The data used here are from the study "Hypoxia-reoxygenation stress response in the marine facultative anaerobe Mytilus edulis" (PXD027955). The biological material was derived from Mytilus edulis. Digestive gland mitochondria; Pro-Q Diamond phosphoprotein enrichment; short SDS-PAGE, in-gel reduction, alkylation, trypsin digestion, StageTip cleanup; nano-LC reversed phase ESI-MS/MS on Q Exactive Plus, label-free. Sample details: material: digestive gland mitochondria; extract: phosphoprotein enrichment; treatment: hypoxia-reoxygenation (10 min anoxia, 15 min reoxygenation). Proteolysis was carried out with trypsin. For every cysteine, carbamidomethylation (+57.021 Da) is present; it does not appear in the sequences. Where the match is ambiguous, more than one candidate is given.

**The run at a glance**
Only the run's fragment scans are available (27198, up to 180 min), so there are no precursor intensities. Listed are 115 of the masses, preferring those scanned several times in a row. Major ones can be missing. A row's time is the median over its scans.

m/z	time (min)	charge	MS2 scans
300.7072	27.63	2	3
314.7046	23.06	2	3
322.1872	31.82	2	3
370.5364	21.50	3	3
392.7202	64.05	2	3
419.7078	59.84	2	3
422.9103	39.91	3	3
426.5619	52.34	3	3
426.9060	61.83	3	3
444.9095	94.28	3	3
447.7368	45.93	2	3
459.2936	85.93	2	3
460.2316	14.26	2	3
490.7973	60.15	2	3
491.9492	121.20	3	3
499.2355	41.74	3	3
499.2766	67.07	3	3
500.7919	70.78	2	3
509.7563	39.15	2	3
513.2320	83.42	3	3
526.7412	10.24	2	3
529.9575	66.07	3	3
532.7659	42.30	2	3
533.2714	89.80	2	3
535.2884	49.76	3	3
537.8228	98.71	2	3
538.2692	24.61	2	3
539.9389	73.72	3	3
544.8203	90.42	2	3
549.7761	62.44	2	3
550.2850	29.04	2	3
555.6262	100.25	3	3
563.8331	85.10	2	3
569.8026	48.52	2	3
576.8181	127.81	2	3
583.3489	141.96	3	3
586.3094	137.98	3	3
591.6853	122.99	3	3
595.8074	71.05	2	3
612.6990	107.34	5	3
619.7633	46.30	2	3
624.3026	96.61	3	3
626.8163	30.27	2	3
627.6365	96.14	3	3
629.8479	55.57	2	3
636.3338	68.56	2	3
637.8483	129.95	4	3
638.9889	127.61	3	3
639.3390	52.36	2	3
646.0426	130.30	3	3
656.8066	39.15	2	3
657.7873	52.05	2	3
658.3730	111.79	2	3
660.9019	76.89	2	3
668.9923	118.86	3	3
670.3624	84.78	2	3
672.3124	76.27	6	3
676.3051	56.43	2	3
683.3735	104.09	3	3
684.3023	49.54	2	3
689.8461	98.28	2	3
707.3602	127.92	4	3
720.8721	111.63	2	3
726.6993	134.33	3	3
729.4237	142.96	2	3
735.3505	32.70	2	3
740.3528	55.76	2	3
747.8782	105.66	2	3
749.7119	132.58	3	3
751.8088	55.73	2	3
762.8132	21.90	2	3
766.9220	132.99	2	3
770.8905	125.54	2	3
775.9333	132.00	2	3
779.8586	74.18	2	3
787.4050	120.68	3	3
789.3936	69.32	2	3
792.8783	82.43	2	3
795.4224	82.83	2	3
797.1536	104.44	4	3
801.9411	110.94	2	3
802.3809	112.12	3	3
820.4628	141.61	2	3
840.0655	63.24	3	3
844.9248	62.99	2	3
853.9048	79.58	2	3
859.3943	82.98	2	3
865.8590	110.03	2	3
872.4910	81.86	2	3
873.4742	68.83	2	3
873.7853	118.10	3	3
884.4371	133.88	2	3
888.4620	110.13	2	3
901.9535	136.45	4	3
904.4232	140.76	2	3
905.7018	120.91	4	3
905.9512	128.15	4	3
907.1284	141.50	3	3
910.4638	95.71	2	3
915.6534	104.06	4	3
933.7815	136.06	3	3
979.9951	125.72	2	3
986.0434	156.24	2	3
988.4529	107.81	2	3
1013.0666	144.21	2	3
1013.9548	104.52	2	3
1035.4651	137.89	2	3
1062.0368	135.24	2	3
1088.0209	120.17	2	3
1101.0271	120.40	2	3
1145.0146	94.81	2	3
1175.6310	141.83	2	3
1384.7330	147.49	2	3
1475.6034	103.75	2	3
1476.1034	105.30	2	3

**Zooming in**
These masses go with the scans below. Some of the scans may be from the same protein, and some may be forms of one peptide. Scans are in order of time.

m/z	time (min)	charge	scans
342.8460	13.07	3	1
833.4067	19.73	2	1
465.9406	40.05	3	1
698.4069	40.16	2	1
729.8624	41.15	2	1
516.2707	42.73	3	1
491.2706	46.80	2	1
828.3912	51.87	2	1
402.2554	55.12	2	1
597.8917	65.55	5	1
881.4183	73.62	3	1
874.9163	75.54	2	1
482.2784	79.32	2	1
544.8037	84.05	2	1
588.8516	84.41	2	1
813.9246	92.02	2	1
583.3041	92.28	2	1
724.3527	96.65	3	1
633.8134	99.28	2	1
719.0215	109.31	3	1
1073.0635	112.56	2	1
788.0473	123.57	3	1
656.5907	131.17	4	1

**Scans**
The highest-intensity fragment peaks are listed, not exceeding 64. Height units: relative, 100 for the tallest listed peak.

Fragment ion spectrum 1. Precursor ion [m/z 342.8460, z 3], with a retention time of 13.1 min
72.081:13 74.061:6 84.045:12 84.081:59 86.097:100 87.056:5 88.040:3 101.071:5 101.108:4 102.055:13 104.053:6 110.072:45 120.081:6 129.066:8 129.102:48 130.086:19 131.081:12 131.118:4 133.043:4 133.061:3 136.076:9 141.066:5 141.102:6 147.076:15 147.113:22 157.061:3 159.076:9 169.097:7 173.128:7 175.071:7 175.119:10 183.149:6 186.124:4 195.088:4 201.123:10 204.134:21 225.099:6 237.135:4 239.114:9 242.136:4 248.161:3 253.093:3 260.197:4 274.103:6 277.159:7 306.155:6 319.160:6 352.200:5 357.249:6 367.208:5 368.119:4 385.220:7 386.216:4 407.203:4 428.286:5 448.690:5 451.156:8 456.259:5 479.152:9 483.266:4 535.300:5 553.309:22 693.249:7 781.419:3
Explained peaks: y1 147.11 | y1++ 74.06 | y2 248.16 | y3 385.22 | y4 456.26 | y5 553.31 | y5++ 277.16 | y7 781.42 | b2 175.07 | y1-H2O 129.10 | y1-NH3 130.09 | y3-H2O 367.21 | y5-H2O 535.30 | b2-H2O 157.06 | a2 147.08 | SA-CO internal 131.08 | SA-H2O internal 141.07 | PA-CO internal 141.10 | SA internal 159.08 | PA internal 169.10 | HT internal 239.11 | SAD internal 274.10 | PAH internal 306.16 | PAHT internal 407.20 | K-NH3 immonium 84.08 | L/I immonium 86.10 | D immonium 88.04 | K immonium 101.11 | H immonium 110.07
Best candidate: SSADLPAHTK
Conf.: 99%
From: Acetyltransferase component of pyruvate dehydrogenase complex (MEDL_46351, A0A8S3TJ82)

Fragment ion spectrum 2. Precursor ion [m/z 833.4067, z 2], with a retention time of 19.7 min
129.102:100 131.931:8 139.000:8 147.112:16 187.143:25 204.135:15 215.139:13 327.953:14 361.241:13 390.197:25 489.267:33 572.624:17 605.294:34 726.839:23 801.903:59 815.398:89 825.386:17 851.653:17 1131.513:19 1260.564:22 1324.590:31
Explained peaks: none
Best candidate: no confident match

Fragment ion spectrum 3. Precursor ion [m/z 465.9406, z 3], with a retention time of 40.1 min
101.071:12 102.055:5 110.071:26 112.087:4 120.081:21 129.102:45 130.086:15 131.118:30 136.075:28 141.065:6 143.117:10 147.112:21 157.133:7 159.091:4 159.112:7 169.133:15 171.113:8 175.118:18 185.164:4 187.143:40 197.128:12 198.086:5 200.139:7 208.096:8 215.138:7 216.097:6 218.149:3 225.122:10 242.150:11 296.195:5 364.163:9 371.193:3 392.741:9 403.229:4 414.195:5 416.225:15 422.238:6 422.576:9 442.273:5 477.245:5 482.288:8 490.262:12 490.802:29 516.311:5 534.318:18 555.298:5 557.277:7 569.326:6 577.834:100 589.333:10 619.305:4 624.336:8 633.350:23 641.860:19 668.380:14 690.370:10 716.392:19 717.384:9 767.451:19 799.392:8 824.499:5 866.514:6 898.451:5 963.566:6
Explained peaks: y1 175.12 | y4 416.23 | y7++ 392.74 | y8++ 442.27 | y10++ 534.32 | y11++ 577.83 | y12++ 641.86 | b2 242.15 | b8 824.50 | b9++ 490.80 | y5-NH3 555.30 | y6-NH3 668.38 | y7-NH3 767.45 | y8-NH3 866.51 | y11-NH3++ 569.33 | y12-NH3++ 633.35 | b2-NH3 225.12 | b9-NH3 963.57 | b9-NH3++ 482.29 | PVV internal 296.20 | SSPV internal 371.19 | Q immonium 101.07 | R-NH3 immonium 112.09
Best candidate: LQSSPVVIRPGSR
Conf.: 99%
From: Uncharacterized protein (MEDL_57707, A0A8S3UTE5)

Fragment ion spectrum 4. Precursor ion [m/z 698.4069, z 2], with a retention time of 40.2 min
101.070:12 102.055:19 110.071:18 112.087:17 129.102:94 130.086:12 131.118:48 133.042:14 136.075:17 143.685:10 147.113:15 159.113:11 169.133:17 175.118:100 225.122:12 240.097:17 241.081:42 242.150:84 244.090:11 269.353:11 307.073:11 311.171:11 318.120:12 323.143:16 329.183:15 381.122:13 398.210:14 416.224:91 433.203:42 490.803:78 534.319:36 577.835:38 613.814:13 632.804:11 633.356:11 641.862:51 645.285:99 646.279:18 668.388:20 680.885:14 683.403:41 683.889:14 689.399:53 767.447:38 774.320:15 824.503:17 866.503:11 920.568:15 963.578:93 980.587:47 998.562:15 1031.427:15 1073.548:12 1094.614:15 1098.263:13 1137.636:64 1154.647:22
The same neutral mass as scan 3, at another charge and at about the same time. The peaks in common include scan 3's b2, b9++, y1, y4, y10++, y11++ and y12++.
Explained peaks: y1 175.12 | y4 416.22 | y10++ 534.32 | y11++ 577.84 | y12++ 641.86 | b2 242.15 | b3 329.18 | b9 980.59 | b9++ 490.80 | y6-NH3 668.39 | y7-NH3 767.45 | y11-NH3 1137.64 | y12-NH3++ 633.36 | b2-NH3 225.12 | b3-H2O 311.17 | precursor-H2O++ 689.40 | Q immonium 101.07 | R-NH3 immonium 112.09
Best candidate: LQSSPVVIRPGSR
Conf.: 99%
From: Uncharacterized protein (MEDL_57707, A0A8S3UTE5)

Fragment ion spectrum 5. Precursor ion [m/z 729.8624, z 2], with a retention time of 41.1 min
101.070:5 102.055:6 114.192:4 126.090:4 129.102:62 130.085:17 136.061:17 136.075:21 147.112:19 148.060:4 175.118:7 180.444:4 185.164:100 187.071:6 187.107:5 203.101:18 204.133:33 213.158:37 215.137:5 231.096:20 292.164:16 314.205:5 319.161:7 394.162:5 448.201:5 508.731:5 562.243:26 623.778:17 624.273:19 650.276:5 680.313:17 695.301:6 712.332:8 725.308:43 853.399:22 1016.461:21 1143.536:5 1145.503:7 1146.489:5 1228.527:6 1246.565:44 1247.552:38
Explained peaks: y1 147.11 | y2 204.13 | y3 319.16 | y4 448.20 | y5 562.24 | y6 725.31 | y7 853.40 | y8 1016.46 | y8++ 508.73 | y9 1145.50 | y10++ 623.78 | b2 213.16 | b3 314.21 | y1-H2O 129.10 | y1-NH3 130.09 | y2-NH3 187.11 | a2 185.16 | TE-CO internal 203.10 | IT internal 215.14 | TE internal 231.10 | YK internal 292.16 | E immonium 102.06 | Y immonium 136.08 | y10++ isotope 624.27
Best candidate: VITEYKYNEDGK
Conf.: 99%
From: Eukaryotic translation initiation factor 3 subunit G (MEDL_42661, A0A8S3T8U1)

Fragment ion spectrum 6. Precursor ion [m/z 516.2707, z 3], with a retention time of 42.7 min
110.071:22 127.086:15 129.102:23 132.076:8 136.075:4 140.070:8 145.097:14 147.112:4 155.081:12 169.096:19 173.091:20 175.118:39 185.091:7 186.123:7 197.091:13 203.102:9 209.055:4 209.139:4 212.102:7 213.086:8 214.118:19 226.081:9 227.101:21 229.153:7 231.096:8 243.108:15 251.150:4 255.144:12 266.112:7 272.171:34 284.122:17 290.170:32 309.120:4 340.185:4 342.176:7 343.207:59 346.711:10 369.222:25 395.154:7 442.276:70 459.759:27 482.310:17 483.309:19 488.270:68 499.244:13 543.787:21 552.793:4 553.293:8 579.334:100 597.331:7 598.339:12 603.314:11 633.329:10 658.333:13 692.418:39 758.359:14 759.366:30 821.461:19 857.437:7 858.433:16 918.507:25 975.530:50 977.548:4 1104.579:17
Explained peaks: y1 175.12 | y2 272.17 | y3 343.21 | y4 442.28 | y5 579.33 | y5++ 290.17 | y6 692.42 | y6++ 346.71 | y7 821.46 | y8 918.51 | y8++ 459.76 | y9 975.53 | y9++ 488.27 | y10 1104.58 | y10++ 552.79 | y11++ 603.31 | b2 214.12 | b3 342.18 | y2-NH3 255.14 | y10-H2O++ 543.79 | y12-H2O++ 658.33 | b2-NH3 197.09 | a2 186.12 | GP-CO internal 127.09 | GP internal 155.08 | AP internal 169.10 | TE-CO internal 203.10 | TE-H2O internal 213.09 | PE internal 227.10 | TE internal 231.10 | NQ internal 243.11 | LH internal 251.15 | EGP-H2O internal 266.11 | EGP internal 284.12 | PEL internal 340.19 | H immonium 110.07
Best candidate: VNQTEGPELHVAPR
Conf.: 99%
From: APH1 (MEDL_11523, A0A8S3QPT2)

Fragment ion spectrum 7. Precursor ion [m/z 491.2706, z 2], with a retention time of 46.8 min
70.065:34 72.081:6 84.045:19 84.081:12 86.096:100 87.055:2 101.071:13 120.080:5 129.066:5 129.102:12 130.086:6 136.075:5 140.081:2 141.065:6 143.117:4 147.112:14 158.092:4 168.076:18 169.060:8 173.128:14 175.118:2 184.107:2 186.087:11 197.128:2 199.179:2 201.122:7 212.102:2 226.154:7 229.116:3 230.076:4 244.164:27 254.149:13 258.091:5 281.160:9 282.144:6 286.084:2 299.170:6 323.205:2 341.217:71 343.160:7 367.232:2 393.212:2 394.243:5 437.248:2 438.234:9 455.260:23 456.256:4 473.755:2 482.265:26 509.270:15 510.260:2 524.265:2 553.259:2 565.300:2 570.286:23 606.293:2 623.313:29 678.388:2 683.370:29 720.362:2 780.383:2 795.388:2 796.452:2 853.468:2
Explained peaks: y1 147.11 | y2 244.16 | y3 341.22 | y4 455.26 | y5 570.29 | y6 683.37 | y7 796.45 | y8 853.47 | b2 186.09 | b3 299.17 | y1-H2O 129.10 | y1-NH3 130.09 | y2-H2O 226.15 | y3-H2O 323.21 | y4-H2O 437.25 | y4-NH3 438.23 | y5-NH3 553.26 | b2-H2O 168.08 | b2-NH3 169.06 | b3-H2O 281.16 | b3-NH3 282.14 | b4-H2O 394.24 | b5-H2O 509.27 | b6-H2O 623.31 | b7-H2O 720.36 | a1 101.07 | a2 158.09 | precursor-H2O++ 482.27 | NP-CO internal 184.11 | LD-CO internal 201.12 | NP internal 212.10 | LD internal 229.12 | DN internal 230.08 | LDN internal 343.16 | P immonium 70.07 | Q-NH3 immonium 84.05 | K-NH3 immonium 84.08 | L/I immonium 86.10 | N immonium 87.06
Best candidate: QGILDNPPK
Conf.: 99%
From: Synaptic vesicle membrane protein VAT-1,Synaptic vesicle membrane protein VAT-1 homolog-like,Synaptic vesicle membrane protein VAT-1 homolog (MEDL_63081, A0A8S3VCN7)

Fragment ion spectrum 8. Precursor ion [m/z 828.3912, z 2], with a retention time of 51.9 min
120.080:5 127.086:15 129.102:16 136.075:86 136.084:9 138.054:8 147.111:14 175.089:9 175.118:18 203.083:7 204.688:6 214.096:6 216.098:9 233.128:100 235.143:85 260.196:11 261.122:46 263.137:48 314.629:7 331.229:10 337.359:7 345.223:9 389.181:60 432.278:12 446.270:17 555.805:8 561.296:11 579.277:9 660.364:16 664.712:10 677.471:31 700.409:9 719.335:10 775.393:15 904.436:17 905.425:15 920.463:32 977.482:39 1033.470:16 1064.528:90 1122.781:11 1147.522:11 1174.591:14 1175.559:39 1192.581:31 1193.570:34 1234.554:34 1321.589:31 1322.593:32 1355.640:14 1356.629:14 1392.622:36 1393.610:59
Explained peaks: y1 147.11 | y2 260.20 | y3 331.23 | y4 432.28 | y9 920.46 | y10 977.48 | y11 1064.53 | y12 1192.58 | y13 1355.64 | b2 203.08 | y1-H2O 129.10 | y12-NH3 1175.56 | a2 175.09 | GGT internal 216.10 | PYQ internal 389.18 | Y immonium 136.08
Best candidate: AMPYQSGGTNTDTAIK at M+1
Conf.: 99%
From: COL6A (MEDL_15812, A0A8S3QWQ5)

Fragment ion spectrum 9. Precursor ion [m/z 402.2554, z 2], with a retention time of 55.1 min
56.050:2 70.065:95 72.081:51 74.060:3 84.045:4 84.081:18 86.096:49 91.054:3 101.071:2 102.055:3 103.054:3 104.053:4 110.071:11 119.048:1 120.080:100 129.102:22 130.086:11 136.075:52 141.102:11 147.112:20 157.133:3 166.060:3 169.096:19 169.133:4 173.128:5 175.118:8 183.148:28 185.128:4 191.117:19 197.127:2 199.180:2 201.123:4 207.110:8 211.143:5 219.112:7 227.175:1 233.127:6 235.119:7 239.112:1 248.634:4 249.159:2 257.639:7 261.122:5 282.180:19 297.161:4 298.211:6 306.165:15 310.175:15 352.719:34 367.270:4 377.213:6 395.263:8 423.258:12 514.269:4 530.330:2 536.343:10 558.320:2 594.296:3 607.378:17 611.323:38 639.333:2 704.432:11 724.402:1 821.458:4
Explained peaks: y1 147.11 | y2 310.18 | y3 423.26 | y4 536.34 | y5 607.38 | y6 704.43 | y6++ 352.72 | b2 197.13 | y1-H2O 129.10 | y1-NH3 130.09 | a2 169.13 | PA-CO internal 141.10 | AI-CO internal 157.13 | PA internal 169.10 | AI internal 185.13 | IL-CO internal 199.18 | IL internal 227.18 | PAI internal 282.18 | AIL internal 298.21 | PAIL internal 395.26 | P immonium 70.07 | V immonium 72.08 | K-NH3 immonium 84.08 | L/I immonium 86.10 | Y immonium 136.08
Best candidate: VPAILYK
Conf.: 99%
From: Derlin (MEDL_61119, A0A8S3UTW8)
Probable second peptide in the scan: FAYPIPHTTR, 3+, precursor 401.55. Ions: y1 175.12 | b2 219.11 | y3 377.21 | y4 514.27 | y5 611.32 | y6 724.40 | y7 821.46

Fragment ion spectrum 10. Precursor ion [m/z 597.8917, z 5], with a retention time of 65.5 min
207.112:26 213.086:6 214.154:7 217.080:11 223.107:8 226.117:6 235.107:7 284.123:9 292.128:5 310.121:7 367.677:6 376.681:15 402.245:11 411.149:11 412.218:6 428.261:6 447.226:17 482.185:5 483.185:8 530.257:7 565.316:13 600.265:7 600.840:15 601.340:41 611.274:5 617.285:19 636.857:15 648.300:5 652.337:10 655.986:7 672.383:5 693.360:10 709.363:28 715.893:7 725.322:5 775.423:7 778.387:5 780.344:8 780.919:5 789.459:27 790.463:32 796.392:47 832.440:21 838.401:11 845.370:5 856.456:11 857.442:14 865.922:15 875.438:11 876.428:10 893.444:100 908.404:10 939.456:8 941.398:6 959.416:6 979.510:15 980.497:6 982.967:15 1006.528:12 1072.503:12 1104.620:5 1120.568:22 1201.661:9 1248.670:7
Explained peaks: y3 402.25 | y4 565.32 | y5 652.34 | y6 709.36 | y7 796.39 | y8 893.44 | y8++ 447.23 | y9 1006.53 | y10 1120.57 | y11 1248.67 | y12++ 693.36 | y15++ 865.92 | y16++ 939.46 | y17++ 982.97 | b5 530.26 | b6 617.29 | b7 780.34 | b8 908.40 | y7-H2O 778.39 | y8-H2O 875.44 | y8-NH3 876.43 | b6-NH3 600.27 | SF-CO internal 207.11 | SE internal 217.08 | SF internal 235.11 | YQ internal 292.13 | NLPS internal 412.22
Best candidate: TNKADSYQISFSEEHKNLPSGSYQVR
Conf.: 99%
From: Translocon-associated protein subunit delta (MEDL_66178, A0A8S3VLV0)

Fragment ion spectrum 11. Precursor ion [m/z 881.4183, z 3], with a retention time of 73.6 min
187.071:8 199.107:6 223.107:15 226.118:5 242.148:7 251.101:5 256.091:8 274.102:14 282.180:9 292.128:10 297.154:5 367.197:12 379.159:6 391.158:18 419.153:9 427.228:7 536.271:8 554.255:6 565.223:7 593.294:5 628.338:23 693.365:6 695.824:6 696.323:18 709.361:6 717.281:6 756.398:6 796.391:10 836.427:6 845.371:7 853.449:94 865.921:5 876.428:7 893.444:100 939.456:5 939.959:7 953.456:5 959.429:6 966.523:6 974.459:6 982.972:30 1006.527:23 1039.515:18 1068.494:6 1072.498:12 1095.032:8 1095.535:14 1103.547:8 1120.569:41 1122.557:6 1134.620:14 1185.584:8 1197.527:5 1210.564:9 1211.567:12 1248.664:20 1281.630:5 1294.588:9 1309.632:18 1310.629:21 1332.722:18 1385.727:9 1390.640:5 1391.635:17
Compared with scan 10, this peptide measures about 343.19 Da lighter. The peaks in common include that scan's y8, y9, y10, y11, y12++, y15++, y16++ and y17++. Moved by the same mass: scan 10's b5 to 187.07 (b2 here), b6 to 274.10 (b3 here), b8 to 565.22 (b5 here).
Explained peaks: y6 709.36 | y7 796.39 | y8 893.44 | y9 1006.53 | y10 1120.57 | y11 1248.66 | y12 1385.73 | y12++ 693.37 | y15++ 865.92 | y16++ 939.46 | y17++ 982.97 | y18++ 1039.52 | y19++ 1103.55 | b2 187.07 | b3 274.10 | b5 565.22 | y17-NH3++ 974.46 | y19-NH3++ 1095.03 | b3-H2O 256.09 | b4-H2O 419.15 | SY-CO internal 223.11 | SY internal 251.10 | YQ internal 292.13 | SYQ internal 379.16 | y16++ isotope 939.96 | y19-NH3++ isotope 1095.54
Best candidate: ADSYQISFSEEHKNLPSGSYQVR
Conf.: 99%
From: Translocon-associated protein subunit delta (MEDL_66178, A0A8S3VLV0)
Probable second peptide in the scan: LQDGDKPAGEAGAVPTPAIPGAPAQANK, 3+, precursor 881.12. Ions: b2 242.15 | y6 628.34 | y8 756.40 | y9 853.45 | y12 1134.62 | b13 1210.56 | b14 1309.63 | y14 1332.72

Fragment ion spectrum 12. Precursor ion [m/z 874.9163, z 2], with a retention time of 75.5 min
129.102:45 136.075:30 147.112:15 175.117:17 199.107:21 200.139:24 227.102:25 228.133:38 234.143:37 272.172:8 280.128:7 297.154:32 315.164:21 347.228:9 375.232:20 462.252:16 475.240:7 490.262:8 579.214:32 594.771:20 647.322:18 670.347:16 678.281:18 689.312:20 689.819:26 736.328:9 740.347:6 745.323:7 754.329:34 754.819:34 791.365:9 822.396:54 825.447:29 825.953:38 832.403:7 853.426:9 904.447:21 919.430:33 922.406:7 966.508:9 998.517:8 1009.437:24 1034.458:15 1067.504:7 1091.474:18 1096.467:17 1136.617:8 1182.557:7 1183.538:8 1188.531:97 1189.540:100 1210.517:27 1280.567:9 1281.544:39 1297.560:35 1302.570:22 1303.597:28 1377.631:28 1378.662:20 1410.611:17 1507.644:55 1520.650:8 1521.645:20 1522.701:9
Explained peaks: y1 175.12 | y3 375.23 | y4 490.26 | y6 736.33 | y7 922.41 | y8 1009.44 | y9 1096.47 | y10 1210.52 | y11 1281.54 | y12 1410.61 | y13 1507.64 | y13++ 754.33 | y13-H2O++ 745.32
Best candidate: KIPEANSSWMDDSIR
Conf.: 99%
From: Acetyltransferase component of pyruvate dehydrogenase complex (MEDL_46351, A0A8S3TJ82)

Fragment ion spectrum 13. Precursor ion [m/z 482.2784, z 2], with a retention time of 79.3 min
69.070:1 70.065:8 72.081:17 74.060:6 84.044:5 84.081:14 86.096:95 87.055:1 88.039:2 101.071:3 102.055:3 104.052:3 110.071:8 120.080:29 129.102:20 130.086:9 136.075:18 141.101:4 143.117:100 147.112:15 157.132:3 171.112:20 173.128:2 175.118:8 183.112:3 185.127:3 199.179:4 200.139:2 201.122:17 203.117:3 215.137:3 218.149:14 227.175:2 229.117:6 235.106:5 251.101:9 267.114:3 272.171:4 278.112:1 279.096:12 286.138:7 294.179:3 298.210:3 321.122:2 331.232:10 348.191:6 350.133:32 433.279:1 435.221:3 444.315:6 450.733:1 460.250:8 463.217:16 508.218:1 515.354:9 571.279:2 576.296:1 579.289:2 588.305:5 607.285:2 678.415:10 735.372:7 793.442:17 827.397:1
Explained peaks: y1 147.11 | y2 218.15 | y3 331.23 | y4 444.32 | y5 515.35 | y6 678.42 | y7 793.44 | b2 171.11 | b3 286.14 | y1-H2O 129.10 | y1-NH3 130.09 | y2-H2O 200.14 | y2-NH3 201.12 | a2 143.12 | AL-CO internal 157.13 | AL internal 185.13 | LI-CO internal 199.18 | LI internal 227.18 | LD internal 229.12 | YA internal 235.11 | DY-CO internal 251.10 | DY internal 279.10 | ALI internal 298.21 | YAL internal 348.19 | DYA internal 350.13 | LDYA internal 463.22 | K-NH3 immonium 84.08 | L/I immonium 86.10 | D immonium 88.04 | Y immonium 136.08
Best candidate: GLDYALIAK
Conf.: 99%
From: Beta-glucuronidase (MEDL_20590, A0A8S3RGV3)

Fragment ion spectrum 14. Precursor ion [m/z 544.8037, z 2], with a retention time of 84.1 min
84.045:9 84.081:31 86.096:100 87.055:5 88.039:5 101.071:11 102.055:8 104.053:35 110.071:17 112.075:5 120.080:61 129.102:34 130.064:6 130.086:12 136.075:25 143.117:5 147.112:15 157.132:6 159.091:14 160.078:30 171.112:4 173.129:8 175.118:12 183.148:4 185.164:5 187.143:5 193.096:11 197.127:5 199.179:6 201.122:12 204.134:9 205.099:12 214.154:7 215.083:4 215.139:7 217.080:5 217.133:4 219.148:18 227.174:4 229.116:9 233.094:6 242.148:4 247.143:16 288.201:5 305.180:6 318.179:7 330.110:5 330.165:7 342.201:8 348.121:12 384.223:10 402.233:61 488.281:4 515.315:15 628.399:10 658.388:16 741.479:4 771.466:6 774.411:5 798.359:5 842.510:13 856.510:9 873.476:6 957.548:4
Explained peaks: y1 147.11 | y2 204.13 | y3 305.18 | y4 402.23 | y5 515.32 | y6 628.40 | y7 741.48 | y8 856.51 | y9 957.55 | b2 233.09 | b3 348.12 | y1-H2O 129.10 | y1-NH3 130.09 | y4-H2O 384.22 | b2-H2O 215.08 | b3-H2O 330.11 | a2 205.10 | TDL internal 330.17 | DLL internal 342.20 | K-NH3 immonium 84.08 | L/I immonium 86.10 | D immonium 88.04 | M immonium 104.05
Best candidate: MTDLLLPTGK
Conf.: 99%
From: CLDN (MEDL_44223, A0A8S3TRM6)

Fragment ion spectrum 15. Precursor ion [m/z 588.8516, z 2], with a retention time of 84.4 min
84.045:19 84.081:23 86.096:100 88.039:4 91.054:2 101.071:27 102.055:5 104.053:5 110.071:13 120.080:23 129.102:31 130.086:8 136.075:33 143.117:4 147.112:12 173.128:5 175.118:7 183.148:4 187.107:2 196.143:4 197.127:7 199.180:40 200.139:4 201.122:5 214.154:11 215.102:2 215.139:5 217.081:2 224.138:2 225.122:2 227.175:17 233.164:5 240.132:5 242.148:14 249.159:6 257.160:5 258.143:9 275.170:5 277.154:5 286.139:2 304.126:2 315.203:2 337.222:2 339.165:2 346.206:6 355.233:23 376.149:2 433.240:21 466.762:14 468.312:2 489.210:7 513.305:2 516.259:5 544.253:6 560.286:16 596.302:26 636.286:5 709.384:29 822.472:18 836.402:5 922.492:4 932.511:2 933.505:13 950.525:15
Explained peaks: y1 147.11 | y2 275.17 | y3 346.21 | y4 433.24 | y5 596.30 | y6 709.38 | y7 822.47 | y8 950.53 | b2 227.18 | b3 355.23 | b4 468.31 | y1-H2O 129.10 | y1-NH3 130.09 | y2-H2O 257.16 | y2-NH3 258.14 | y8-H2O 932.51 | y8-NH3 933.51 | y8-H2O++ 466.76 | b3-H2O 337.22 | a2 199.18 | LQ-CO internal 214.15 | LQ internal 242.15 | LY-CO internal 249.16 | LY internal 277.15 | Q-NH3 immonium 84.05 | K-NH3 immonium 84.08 | L/I immonium 86.10 | Q immonium 101.07 | Y immonium 136.08
Best candidate: LLQILYSAQK
Conf.: 99%
From: Large ribosomal subunit protein uL4m (MEDL_62930, A0A8S3VAX0)

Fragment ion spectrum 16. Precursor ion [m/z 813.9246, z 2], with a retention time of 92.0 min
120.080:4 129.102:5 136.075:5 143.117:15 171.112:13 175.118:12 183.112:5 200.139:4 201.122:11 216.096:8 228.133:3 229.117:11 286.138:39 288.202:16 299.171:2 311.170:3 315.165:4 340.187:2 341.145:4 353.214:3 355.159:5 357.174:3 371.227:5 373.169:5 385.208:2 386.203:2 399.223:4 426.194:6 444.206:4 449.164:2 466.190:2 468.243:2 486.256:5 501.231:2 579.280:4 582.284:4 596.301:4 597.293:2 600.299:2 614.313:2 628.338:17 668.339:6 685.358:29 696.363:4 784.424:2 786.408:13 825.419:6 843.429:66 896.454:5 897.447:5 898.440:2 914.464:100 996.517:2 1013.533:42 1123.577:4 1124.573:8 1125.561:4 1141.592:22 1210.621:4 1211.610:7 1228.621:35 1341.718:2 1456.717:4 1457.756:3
Explained peaks: y1 175.12 | y2 288.20 | y6 628.34 | y7 685.36 | y8 786.41 | y9 843.43 | y10 914.46 | y11 1013.53 | y12 1141.59 | y13 1228.62 | y14 1341.72 | b2 171.11 | b3 286.14 | b4 399.22 | b5 486.26 | b6 614.31 | b8 784.42 | y7-NH3 668.34 | y9-H2O 825.42 | y10-H2O 896.45 | y10-NH3 897.45 | y11-NH3 996.52 | y12-H2O 1123.58 | y12-NH3 1124.57 | b5-H2O 468.24 | b6-H2O 596.30 | a2 143.12 | a4 371.23 | LS-H2O internal 183.11 | QV-CO internal 200.14 | LS internal 201.12 | SQ internal 216.10 | QV internal 228.13 | ID internal 229.12 | QVA internal 299.17 | SQV internal 315.17 | PGGE internal 341.15 | GGEI internal 357.17 | SQVA internal 386.20 | DLSQ internal 444.21
Best candidate: GIDLSQVAGTGPGGEIR
Conf.: 99%
From: Acetyltransferase component of pyruvate dehydrogenase complex (MEDL_46351, A0A8S3TJ82)

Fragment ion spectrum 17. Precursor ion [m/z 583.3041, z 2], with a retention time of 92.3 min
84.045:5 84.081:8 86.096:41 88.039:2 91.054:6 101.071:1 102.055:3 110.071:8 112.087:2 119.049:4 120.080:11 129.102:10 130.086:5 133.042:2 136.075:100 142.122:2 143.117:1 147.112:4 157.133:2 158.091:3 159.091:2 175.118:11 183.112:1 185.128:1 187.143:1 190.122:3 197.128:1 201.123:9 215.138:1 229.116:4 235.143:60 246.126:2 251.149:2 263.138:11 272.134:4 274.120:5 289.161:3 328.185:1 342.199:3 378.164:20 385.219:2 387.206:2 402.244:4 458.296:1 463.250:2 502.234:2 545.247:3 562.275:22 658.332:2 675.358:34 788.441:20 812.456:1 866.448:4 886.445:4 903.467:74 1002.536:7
Explained peaks: y1 175.12 | y2 289.16 | y3 402.24 | y4 562.28 | y5 675.36 | y6 788.44 | y7 903.47 | y8 1002.54 | b2 263.14 | b3 378.16 | y1-NH3 158.09 | y2-NH3 272.13 | y3-NH3 385.22 | y4-NH3 545.25 | y5-NH3 658.33 | y7-NH3 886.45 | a2 235.14 | DI-CO internal 201.12 | DI internal 229.12 | LC-CO internal 246.13 | LC internal 274.12 | VDI internal 328.19 | DIL internal 342.20 | ILC internal 387.21 | DILC internal 502.23 | L/I immonium 86.10 | D immonium 88.04 | R-NH3 immonium 112.09 | C(cam) immonium 133.04 | Y immonium 136.08
Best candidate: YVDILCINR
Conf.: 99%
From: Beta-glucuronidase (MEDL_20590, A0A8S3RGV3)

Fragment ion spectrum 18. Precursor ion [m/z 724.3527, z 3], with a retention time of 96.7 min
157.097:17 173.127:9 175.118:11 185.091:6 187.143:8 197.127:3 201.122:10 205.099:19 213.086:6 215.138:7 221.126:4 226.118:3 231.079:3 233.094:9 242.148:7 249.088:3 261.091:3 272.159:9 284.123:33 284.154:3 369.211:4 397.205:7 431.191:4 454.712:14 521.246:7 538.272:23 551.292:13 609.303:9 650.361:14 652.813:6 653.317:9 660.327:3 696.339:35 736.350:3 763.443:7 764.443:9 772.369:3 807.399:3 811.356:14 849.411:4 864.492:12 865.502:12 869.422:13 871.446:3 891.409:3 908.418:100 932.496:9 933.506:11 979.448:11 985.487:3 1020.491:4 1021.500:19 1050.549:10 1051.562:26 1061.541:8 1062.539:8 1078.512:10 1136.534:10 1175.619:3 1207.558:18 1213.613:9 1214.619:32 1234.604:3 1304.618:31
Explained peaks: y1 175.12 | y4 538.27 | y5 609.30 | y6 696.34 | y8 908.42 | y8++ 454.71 | y9 1021.50 | y10 1136.53 | y11 1207.56 | y12 1304.62 | y12++ 652.81 | b2 201.12 | y4-NH3 521.25 | b4-H2O 431.19 | b8-H2O 849.41 | a2 173.13 | PD-CO internal 185.09 | LT-CO internal 187.14 | LT-H2O internal 197.13 | PD internal 213.09 | LT internal 215.14 | M[Oxidation]T-H2O internal 231.08 | M[Oxidation]T internal 249.09 | GLT internal 272.16 | PAD internal 284.12 | GLTP internal 369.21 | PADL internal 397.21 | y12++ isotope 653.32
Best candidate: SLM[Oxidation]TFGLTPADLPDSAPHER
Conf.: 99%
From: DML1/Misato tubulin domain-containing protein (MEDL_17488, A0A8S3R4I2)
Probable second peptide in the scan: TMYGETLVTGFAR, 2+, precursor 723.36. Ions: b2 233.09 | y5 551.29 | y6 650.36 | y7 763.44 | y8 864.49 | y10 1050.55 | y11 1213.61

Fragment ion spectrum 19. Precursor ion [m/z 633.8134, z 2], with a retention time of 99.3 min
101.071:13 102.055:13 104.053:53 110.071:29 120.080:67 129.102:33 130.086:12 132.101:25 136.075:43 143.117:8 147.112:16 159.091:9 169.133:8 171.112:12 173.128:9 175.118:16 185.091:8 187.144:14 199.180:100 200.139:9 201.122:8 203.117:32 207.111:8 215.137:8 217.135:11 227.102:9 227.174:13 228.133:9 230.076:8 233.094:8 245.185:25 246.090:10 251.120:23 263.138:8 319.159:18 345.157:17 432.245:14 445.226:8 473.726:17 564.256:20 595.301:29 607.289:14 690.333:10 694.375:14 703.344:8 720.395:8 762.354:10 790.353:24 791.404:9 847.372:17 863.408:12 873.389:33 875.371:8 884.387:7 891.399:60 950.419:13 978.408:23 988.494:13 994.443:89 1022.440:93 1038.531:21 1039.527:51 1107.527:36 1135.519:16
Explained peaks: y1 132.10 | y2 245.19 | b4 564.26 | b6 790.35 | b7 891.40 | b8 1022.44 | b9 1135.52 | y2-H2O 227.17 | b7-H2O 873.39 | a2 251.12 | a6 762.35 | a7 863.41 | a8 994.44 | a9 1107.53 | E immonium 102.06 | M immonium 104.05 | F immonium 120.08
Best candidate: FMERPETMLL
Conf.: 99%
From: Acetyltransferase component of pyruvate dehydrogenase complex (MEDL_46351, A0A8S3TJ82)

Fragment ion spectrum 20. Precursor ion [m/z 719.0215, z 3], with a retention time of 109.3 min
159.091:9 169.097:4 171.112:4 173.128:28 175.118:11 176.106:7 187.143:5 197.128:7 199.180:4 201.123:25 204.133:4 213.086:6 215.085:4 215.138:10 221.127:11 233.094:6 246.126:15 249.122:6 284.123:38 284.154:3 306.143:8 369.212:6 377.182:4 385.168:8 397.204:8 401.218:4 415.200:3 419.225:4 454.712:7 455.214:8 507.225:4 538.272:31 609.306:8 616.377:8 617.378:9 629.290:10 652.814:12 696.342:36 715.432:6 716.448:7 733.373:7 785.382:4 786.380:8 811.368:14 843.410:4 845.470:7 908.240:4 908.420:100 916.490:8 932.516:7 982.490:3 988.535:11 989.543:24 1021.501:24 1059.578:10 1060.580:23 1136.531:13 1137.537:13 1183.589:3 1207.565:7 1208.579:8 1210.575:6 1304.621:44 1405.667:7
Compared with scan 18, the neutral mass is about 15.99 Da lighter. Shared peaks include that scan's y6, y8, y8++, y9, y10, y11, y12 and y12++.
Explained peaks: y1 175.12 | y4 538.27 | y5 609.31 | y6 696.34 | y7 811.37 | y8 908.42 | y8++ 454.71 | y9 1021.50 | y10 1136.53 | y11 1207.57 | y12 1304.62 | y12++ 652.81 | y13 1405.67 | b2 201.12 | b4-H2O 415.20 | a2 173.13 | PA internal 169.10 | GL internal 171.11 | LT-CO internal 187.14 | LT-H2O internal 197.13 | PD internal 213.09 | MT-H2O internal 215.09 | LT internal 215.14 | TF-CO internal 221.13 | MT internal 233.09 | TF internal 249.12 | PAD internal 284.12 | TFG internal 306.14 | GLTP internal 369.21 | TPAD internal 385.17 | TFGL internal 419.23 | y8++ isotope 455.21 | y10 isotope 1137.54
Best candidate: SLMTFGLTPADLPDSAPHER
Conf.: 99%
From: DML1/Misato tubulin domain-containing protein (MEDL_17488, A0A8S3R4I2)

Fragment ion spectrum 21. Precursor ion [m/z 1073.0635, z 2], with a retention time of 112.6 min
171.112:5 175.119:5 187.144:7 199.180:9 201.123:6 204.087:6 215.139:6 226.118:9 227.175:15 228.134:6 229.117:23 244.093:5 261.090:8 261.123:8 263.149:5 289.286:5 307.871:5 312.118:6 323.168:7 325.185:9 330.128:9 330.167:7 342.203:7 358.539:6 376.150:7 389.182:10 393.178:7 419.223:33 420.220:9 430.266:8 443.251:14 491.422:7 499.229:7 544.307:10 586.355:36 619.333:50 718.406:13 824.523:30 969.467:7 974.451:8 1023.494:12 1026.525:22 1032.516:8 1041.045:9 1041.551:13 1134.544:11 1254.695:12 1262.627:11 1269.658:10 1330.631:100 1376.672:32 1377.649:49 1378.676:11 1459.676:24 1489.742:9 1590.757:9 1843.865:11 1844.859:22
Explained peaks: none
Best candidate: unidentified

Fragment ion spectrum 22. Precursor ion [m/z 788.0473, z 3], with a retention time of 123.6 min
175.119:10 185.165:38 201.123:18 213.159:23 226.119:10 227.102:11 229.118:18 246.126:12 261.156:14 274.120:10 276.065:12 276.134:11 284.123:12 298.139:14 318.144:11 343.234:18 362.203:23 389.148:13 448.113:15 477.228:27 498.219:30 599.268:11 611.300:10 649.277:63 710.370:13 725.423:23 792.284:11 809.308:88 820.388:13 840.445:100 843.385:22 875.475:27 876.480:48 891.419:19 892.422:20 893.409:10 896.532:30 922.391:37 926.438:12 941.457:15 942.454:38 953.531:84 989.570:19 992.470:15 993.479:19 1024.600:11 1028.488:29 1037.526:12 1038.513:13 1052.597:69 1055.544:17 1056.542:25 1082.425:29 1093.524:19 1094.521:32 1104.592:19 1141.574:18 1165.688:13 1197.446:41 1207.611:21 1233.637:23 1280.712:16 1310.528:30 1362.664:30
Explained peaks: y2 261.16 | y3 362.20 | y4 477.23 | y6 649.28 | y7 809.31 | y8 922.39 | y9 1082.43 | y10 1197.45 | y11 1310.53 | b3 343.23 | b7 725.42 | b8 840.45 | b9 953.53 | b10 1052.60 | b11 1165.69 | b12 1280.71 | y7-NH3 792.28 | a10 1024.60 | IV-CO internal 185.17 | DI-CO internal 201.12 | IV internal 213.16 | PE internal 227.10 | DI internal 229.12 | CL-CO internal 246.13 | CL internal 274.12 | DC internal 276.07 | PEG internal 284.12 | LDC internal 389.15 | CGDD internal 448.11 | PEGVD internal 498.22 | PEGVDI internal 611.30
Best candidate: KLTPEGVDIVLDCLCGDDTNK
Conf.: 99%
From: Synaptic vesicle membrane protein VAT-1,Synaptic vesicle membrane protein VAT-1 homolog-like,Synaptic vesicle membrane protein VAT-1 homolog (MEDL_63081, A0A8S3VCN7)

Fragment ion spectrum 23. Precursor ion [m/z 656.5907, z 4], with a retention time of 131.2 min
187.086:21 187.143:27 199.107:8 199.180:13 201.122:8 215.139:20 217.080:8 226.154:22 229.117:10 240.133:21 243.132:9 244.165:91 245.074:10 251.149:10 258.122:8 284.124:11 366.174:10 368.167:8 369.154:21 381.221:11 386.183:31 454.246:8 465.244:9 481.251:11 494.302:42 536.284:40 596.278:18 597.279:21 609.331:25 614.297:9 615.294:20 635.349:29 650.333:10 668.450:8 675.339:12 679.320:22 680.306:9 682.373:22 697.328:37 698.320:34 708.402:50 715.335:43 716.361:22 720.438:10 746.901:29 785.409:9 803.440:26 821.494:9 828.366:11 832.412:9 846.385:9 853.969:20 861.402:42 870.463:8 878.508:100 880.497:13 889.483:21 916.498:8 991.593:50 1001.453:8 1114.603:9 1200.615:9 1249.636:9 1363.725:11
Explained peaks: y2 244.17 | y3 381.22 | y4 494.30 | y5 609.33 | y6 708.40 | y7 821.49 | y8 878.51 | y9 991.59 | y12++ 682.37 | y13++ 746.90 | y14++ 803.44 | y15++ 853.97 | y16++ 889.48 | b3 386.18 | b5 614.30 | b6 715.34 | b7 846.39 | y2-H2O 226.15 | y16-H2O++ 880.50 | b3-H2O 368.17 | b3-NH3 369.15 | b4-H2O 481.25 | b5-H2O 596.28 | b6-H2O 697.33 | b6-NH3 698.32 | b7-H2O 828.37 | b9-NH3 1001.45 | TL-CO internal 187.14 | LD-CO internal 201.12 | TL internal 215.14 | DT internal 217.08 | LD internal 229.12 | LE internal 243.13 | ED internal 245.07 | LH internal 251.15 | AW internal 258.12 | DLH internal 366.17 | VDLH internal 465.24
Best candidate: QAWLDTMATLEDEKLGIVDLHPK
Conf.: 99%
From: Large ribosomal subunit protein uL4m (MEDL_62930, A0A8S3VAX0)

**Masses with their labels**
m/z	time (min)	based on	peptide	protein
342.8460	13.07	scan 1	SSADLPAHTK	Acetyltransferase component of pyruvate dehydrogenase complex (A0A8S3TJ82)
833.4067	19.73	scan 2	not assigned	-
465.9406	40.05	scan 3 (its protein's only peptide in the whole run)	LQSSPVVIRPGSR	Uncharacterized protein (A0A8S3UTE5) (rests on one peptide)
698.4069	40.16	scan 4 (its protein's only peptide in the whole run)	LQSSPVVIRPGSR	Uncharacterized protein (A0A8S3UTE5) (rests on one peptide)
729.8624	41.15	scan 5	VITEYKYNEDGK	Eukaryotic translation initiation factor 3 subunit G (A0A8S3T8U1)
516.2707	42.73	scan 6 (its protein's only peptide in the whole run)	VNQTEGPELHVAPR	APH1 (A0A8S3QPT2) (rests on one peptide)
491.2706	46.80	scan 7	QGILDNPPK	Synaptic vesicle membrane protein VAT-1,Synaptic vesicle membrane protein VAT-1 homolog-like,Synaptic vesicle membrane protein VAT-1 homolog (A0A8S3VCN7)
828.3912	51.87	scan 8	AMPYQSGGTNTDTAIK at M+1	COL6A (A0A8S3QWQ5)
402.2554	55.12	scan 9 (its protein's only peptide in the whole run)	VPAILYK	Derlin (A0A8S3UTW8) (rests on one peptide)
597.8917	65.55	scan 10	TNKADSYQISFSEEHKNLPSGSYQVR	Translocon-associated protein subunit delta (A0A8S3VLV0)
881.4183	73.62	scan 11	ADSYQISFSEEHKNLPSGSYQVR	Translocon-associated protein subunit delta (A0A8S3VLV0)
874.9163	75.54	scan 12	KIPEANSSWMDDSIR	Acetyltransferase component of pyruvate dehydrogenase complex (A0A8S3TJ82)
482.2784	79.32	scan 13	GLDYALIAK	Beta-glucuronidase (A0A8S3RGV3)
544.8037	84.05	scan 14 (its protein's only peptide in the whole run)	MTDLLLPTGK	CLDN (A0A8S3TRM6) (rests on one peptide)
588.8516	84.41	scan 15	LLQILYSAQK	Large ribosomal subunit protein uL4m (A0A8S3VAX0)
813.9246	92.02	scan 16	GIDLSQVAGTGPGGEIR	Acetyltransferase component of pyruvate dehydrogenase complex (A0A8S3TJ82)
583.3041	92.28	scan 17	YVDILCINR	Beta-glucuronidase (A0A8S3RGV3)
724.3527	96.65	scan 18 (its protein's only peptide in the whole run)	SLM[Oxidation]TFGLTPADLPDSAPHER	DML1/Misato tubulin domain-containing protein (A0A8S3R4I2) (rests on one peptide)
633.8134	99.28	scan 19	FMERPETMLL	Acetyltransferase component of pyruvate dehydrogenase complex (A0A8S3TJ82)
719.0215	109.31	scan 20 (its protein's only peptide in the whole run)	SLMTFGLTPADLPDSAPHER	DML1/Misato tubulin domain-containing protein (A0A8S3R4I2) (rests on one peptide)
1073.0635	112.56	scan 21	not assigned	-
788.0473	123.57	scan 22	KLTPEGVDIVLDCLCGDDTNK	Synaptic vesicle membrane protein VAT-1,Synaptic vesicle membrane protein VAT-1 homolog-like,Synaptic vesicle membrane protein VAT-1 homolog (A0A8S3VCN7)
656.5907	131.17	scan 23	QAWLDTMATLEDEKLGIVDLHPK	Large ribosomal subunit protein uL4m (A0A8S3VAX0)

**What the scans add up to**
- Scans 1, 12, 16 and 19: 4 peptides of Acetyltransferase component of pyruvate dehydrogenase complex (MEDL_46351, A0A8S3TJ82). These scans cover residues 60-69, 230-246, 342-356 and 486-495 of its 495 residues.
- Scans 7 and 22: 2 peptides of Synaptic vesicle membrane protein VAT-1,Synaptic vesicle membrane protein VAT-1 homolog-like,Synaptic vesicle membrane protein VAT-1 homolog (MEDL_63081, A0A8S3VCN7). These scans cover residues 4-12 and 156-176 of its 332 residues.
- Scans 10 and 11: 2 peptides of Translocon-associated protein subunit delta (MEDL_66178, A0A8S3VLV0). These scans cover residues 72-97 of its 202 residues.
- Scans 13 and 17: 2 peptides of Beta-glucuronidase (MEDL_20590, A0A8S3RGV3). These scans cover residues 319-327 and 454-462 of its 1055 residues.
- Scans 15 and 23: 2 peptides of Large ribosomal subunit protein uL4m (MEDL_62930, A0A8S3VAX0). These scans cover residues 72-94 and 267-276 of its 285 residues.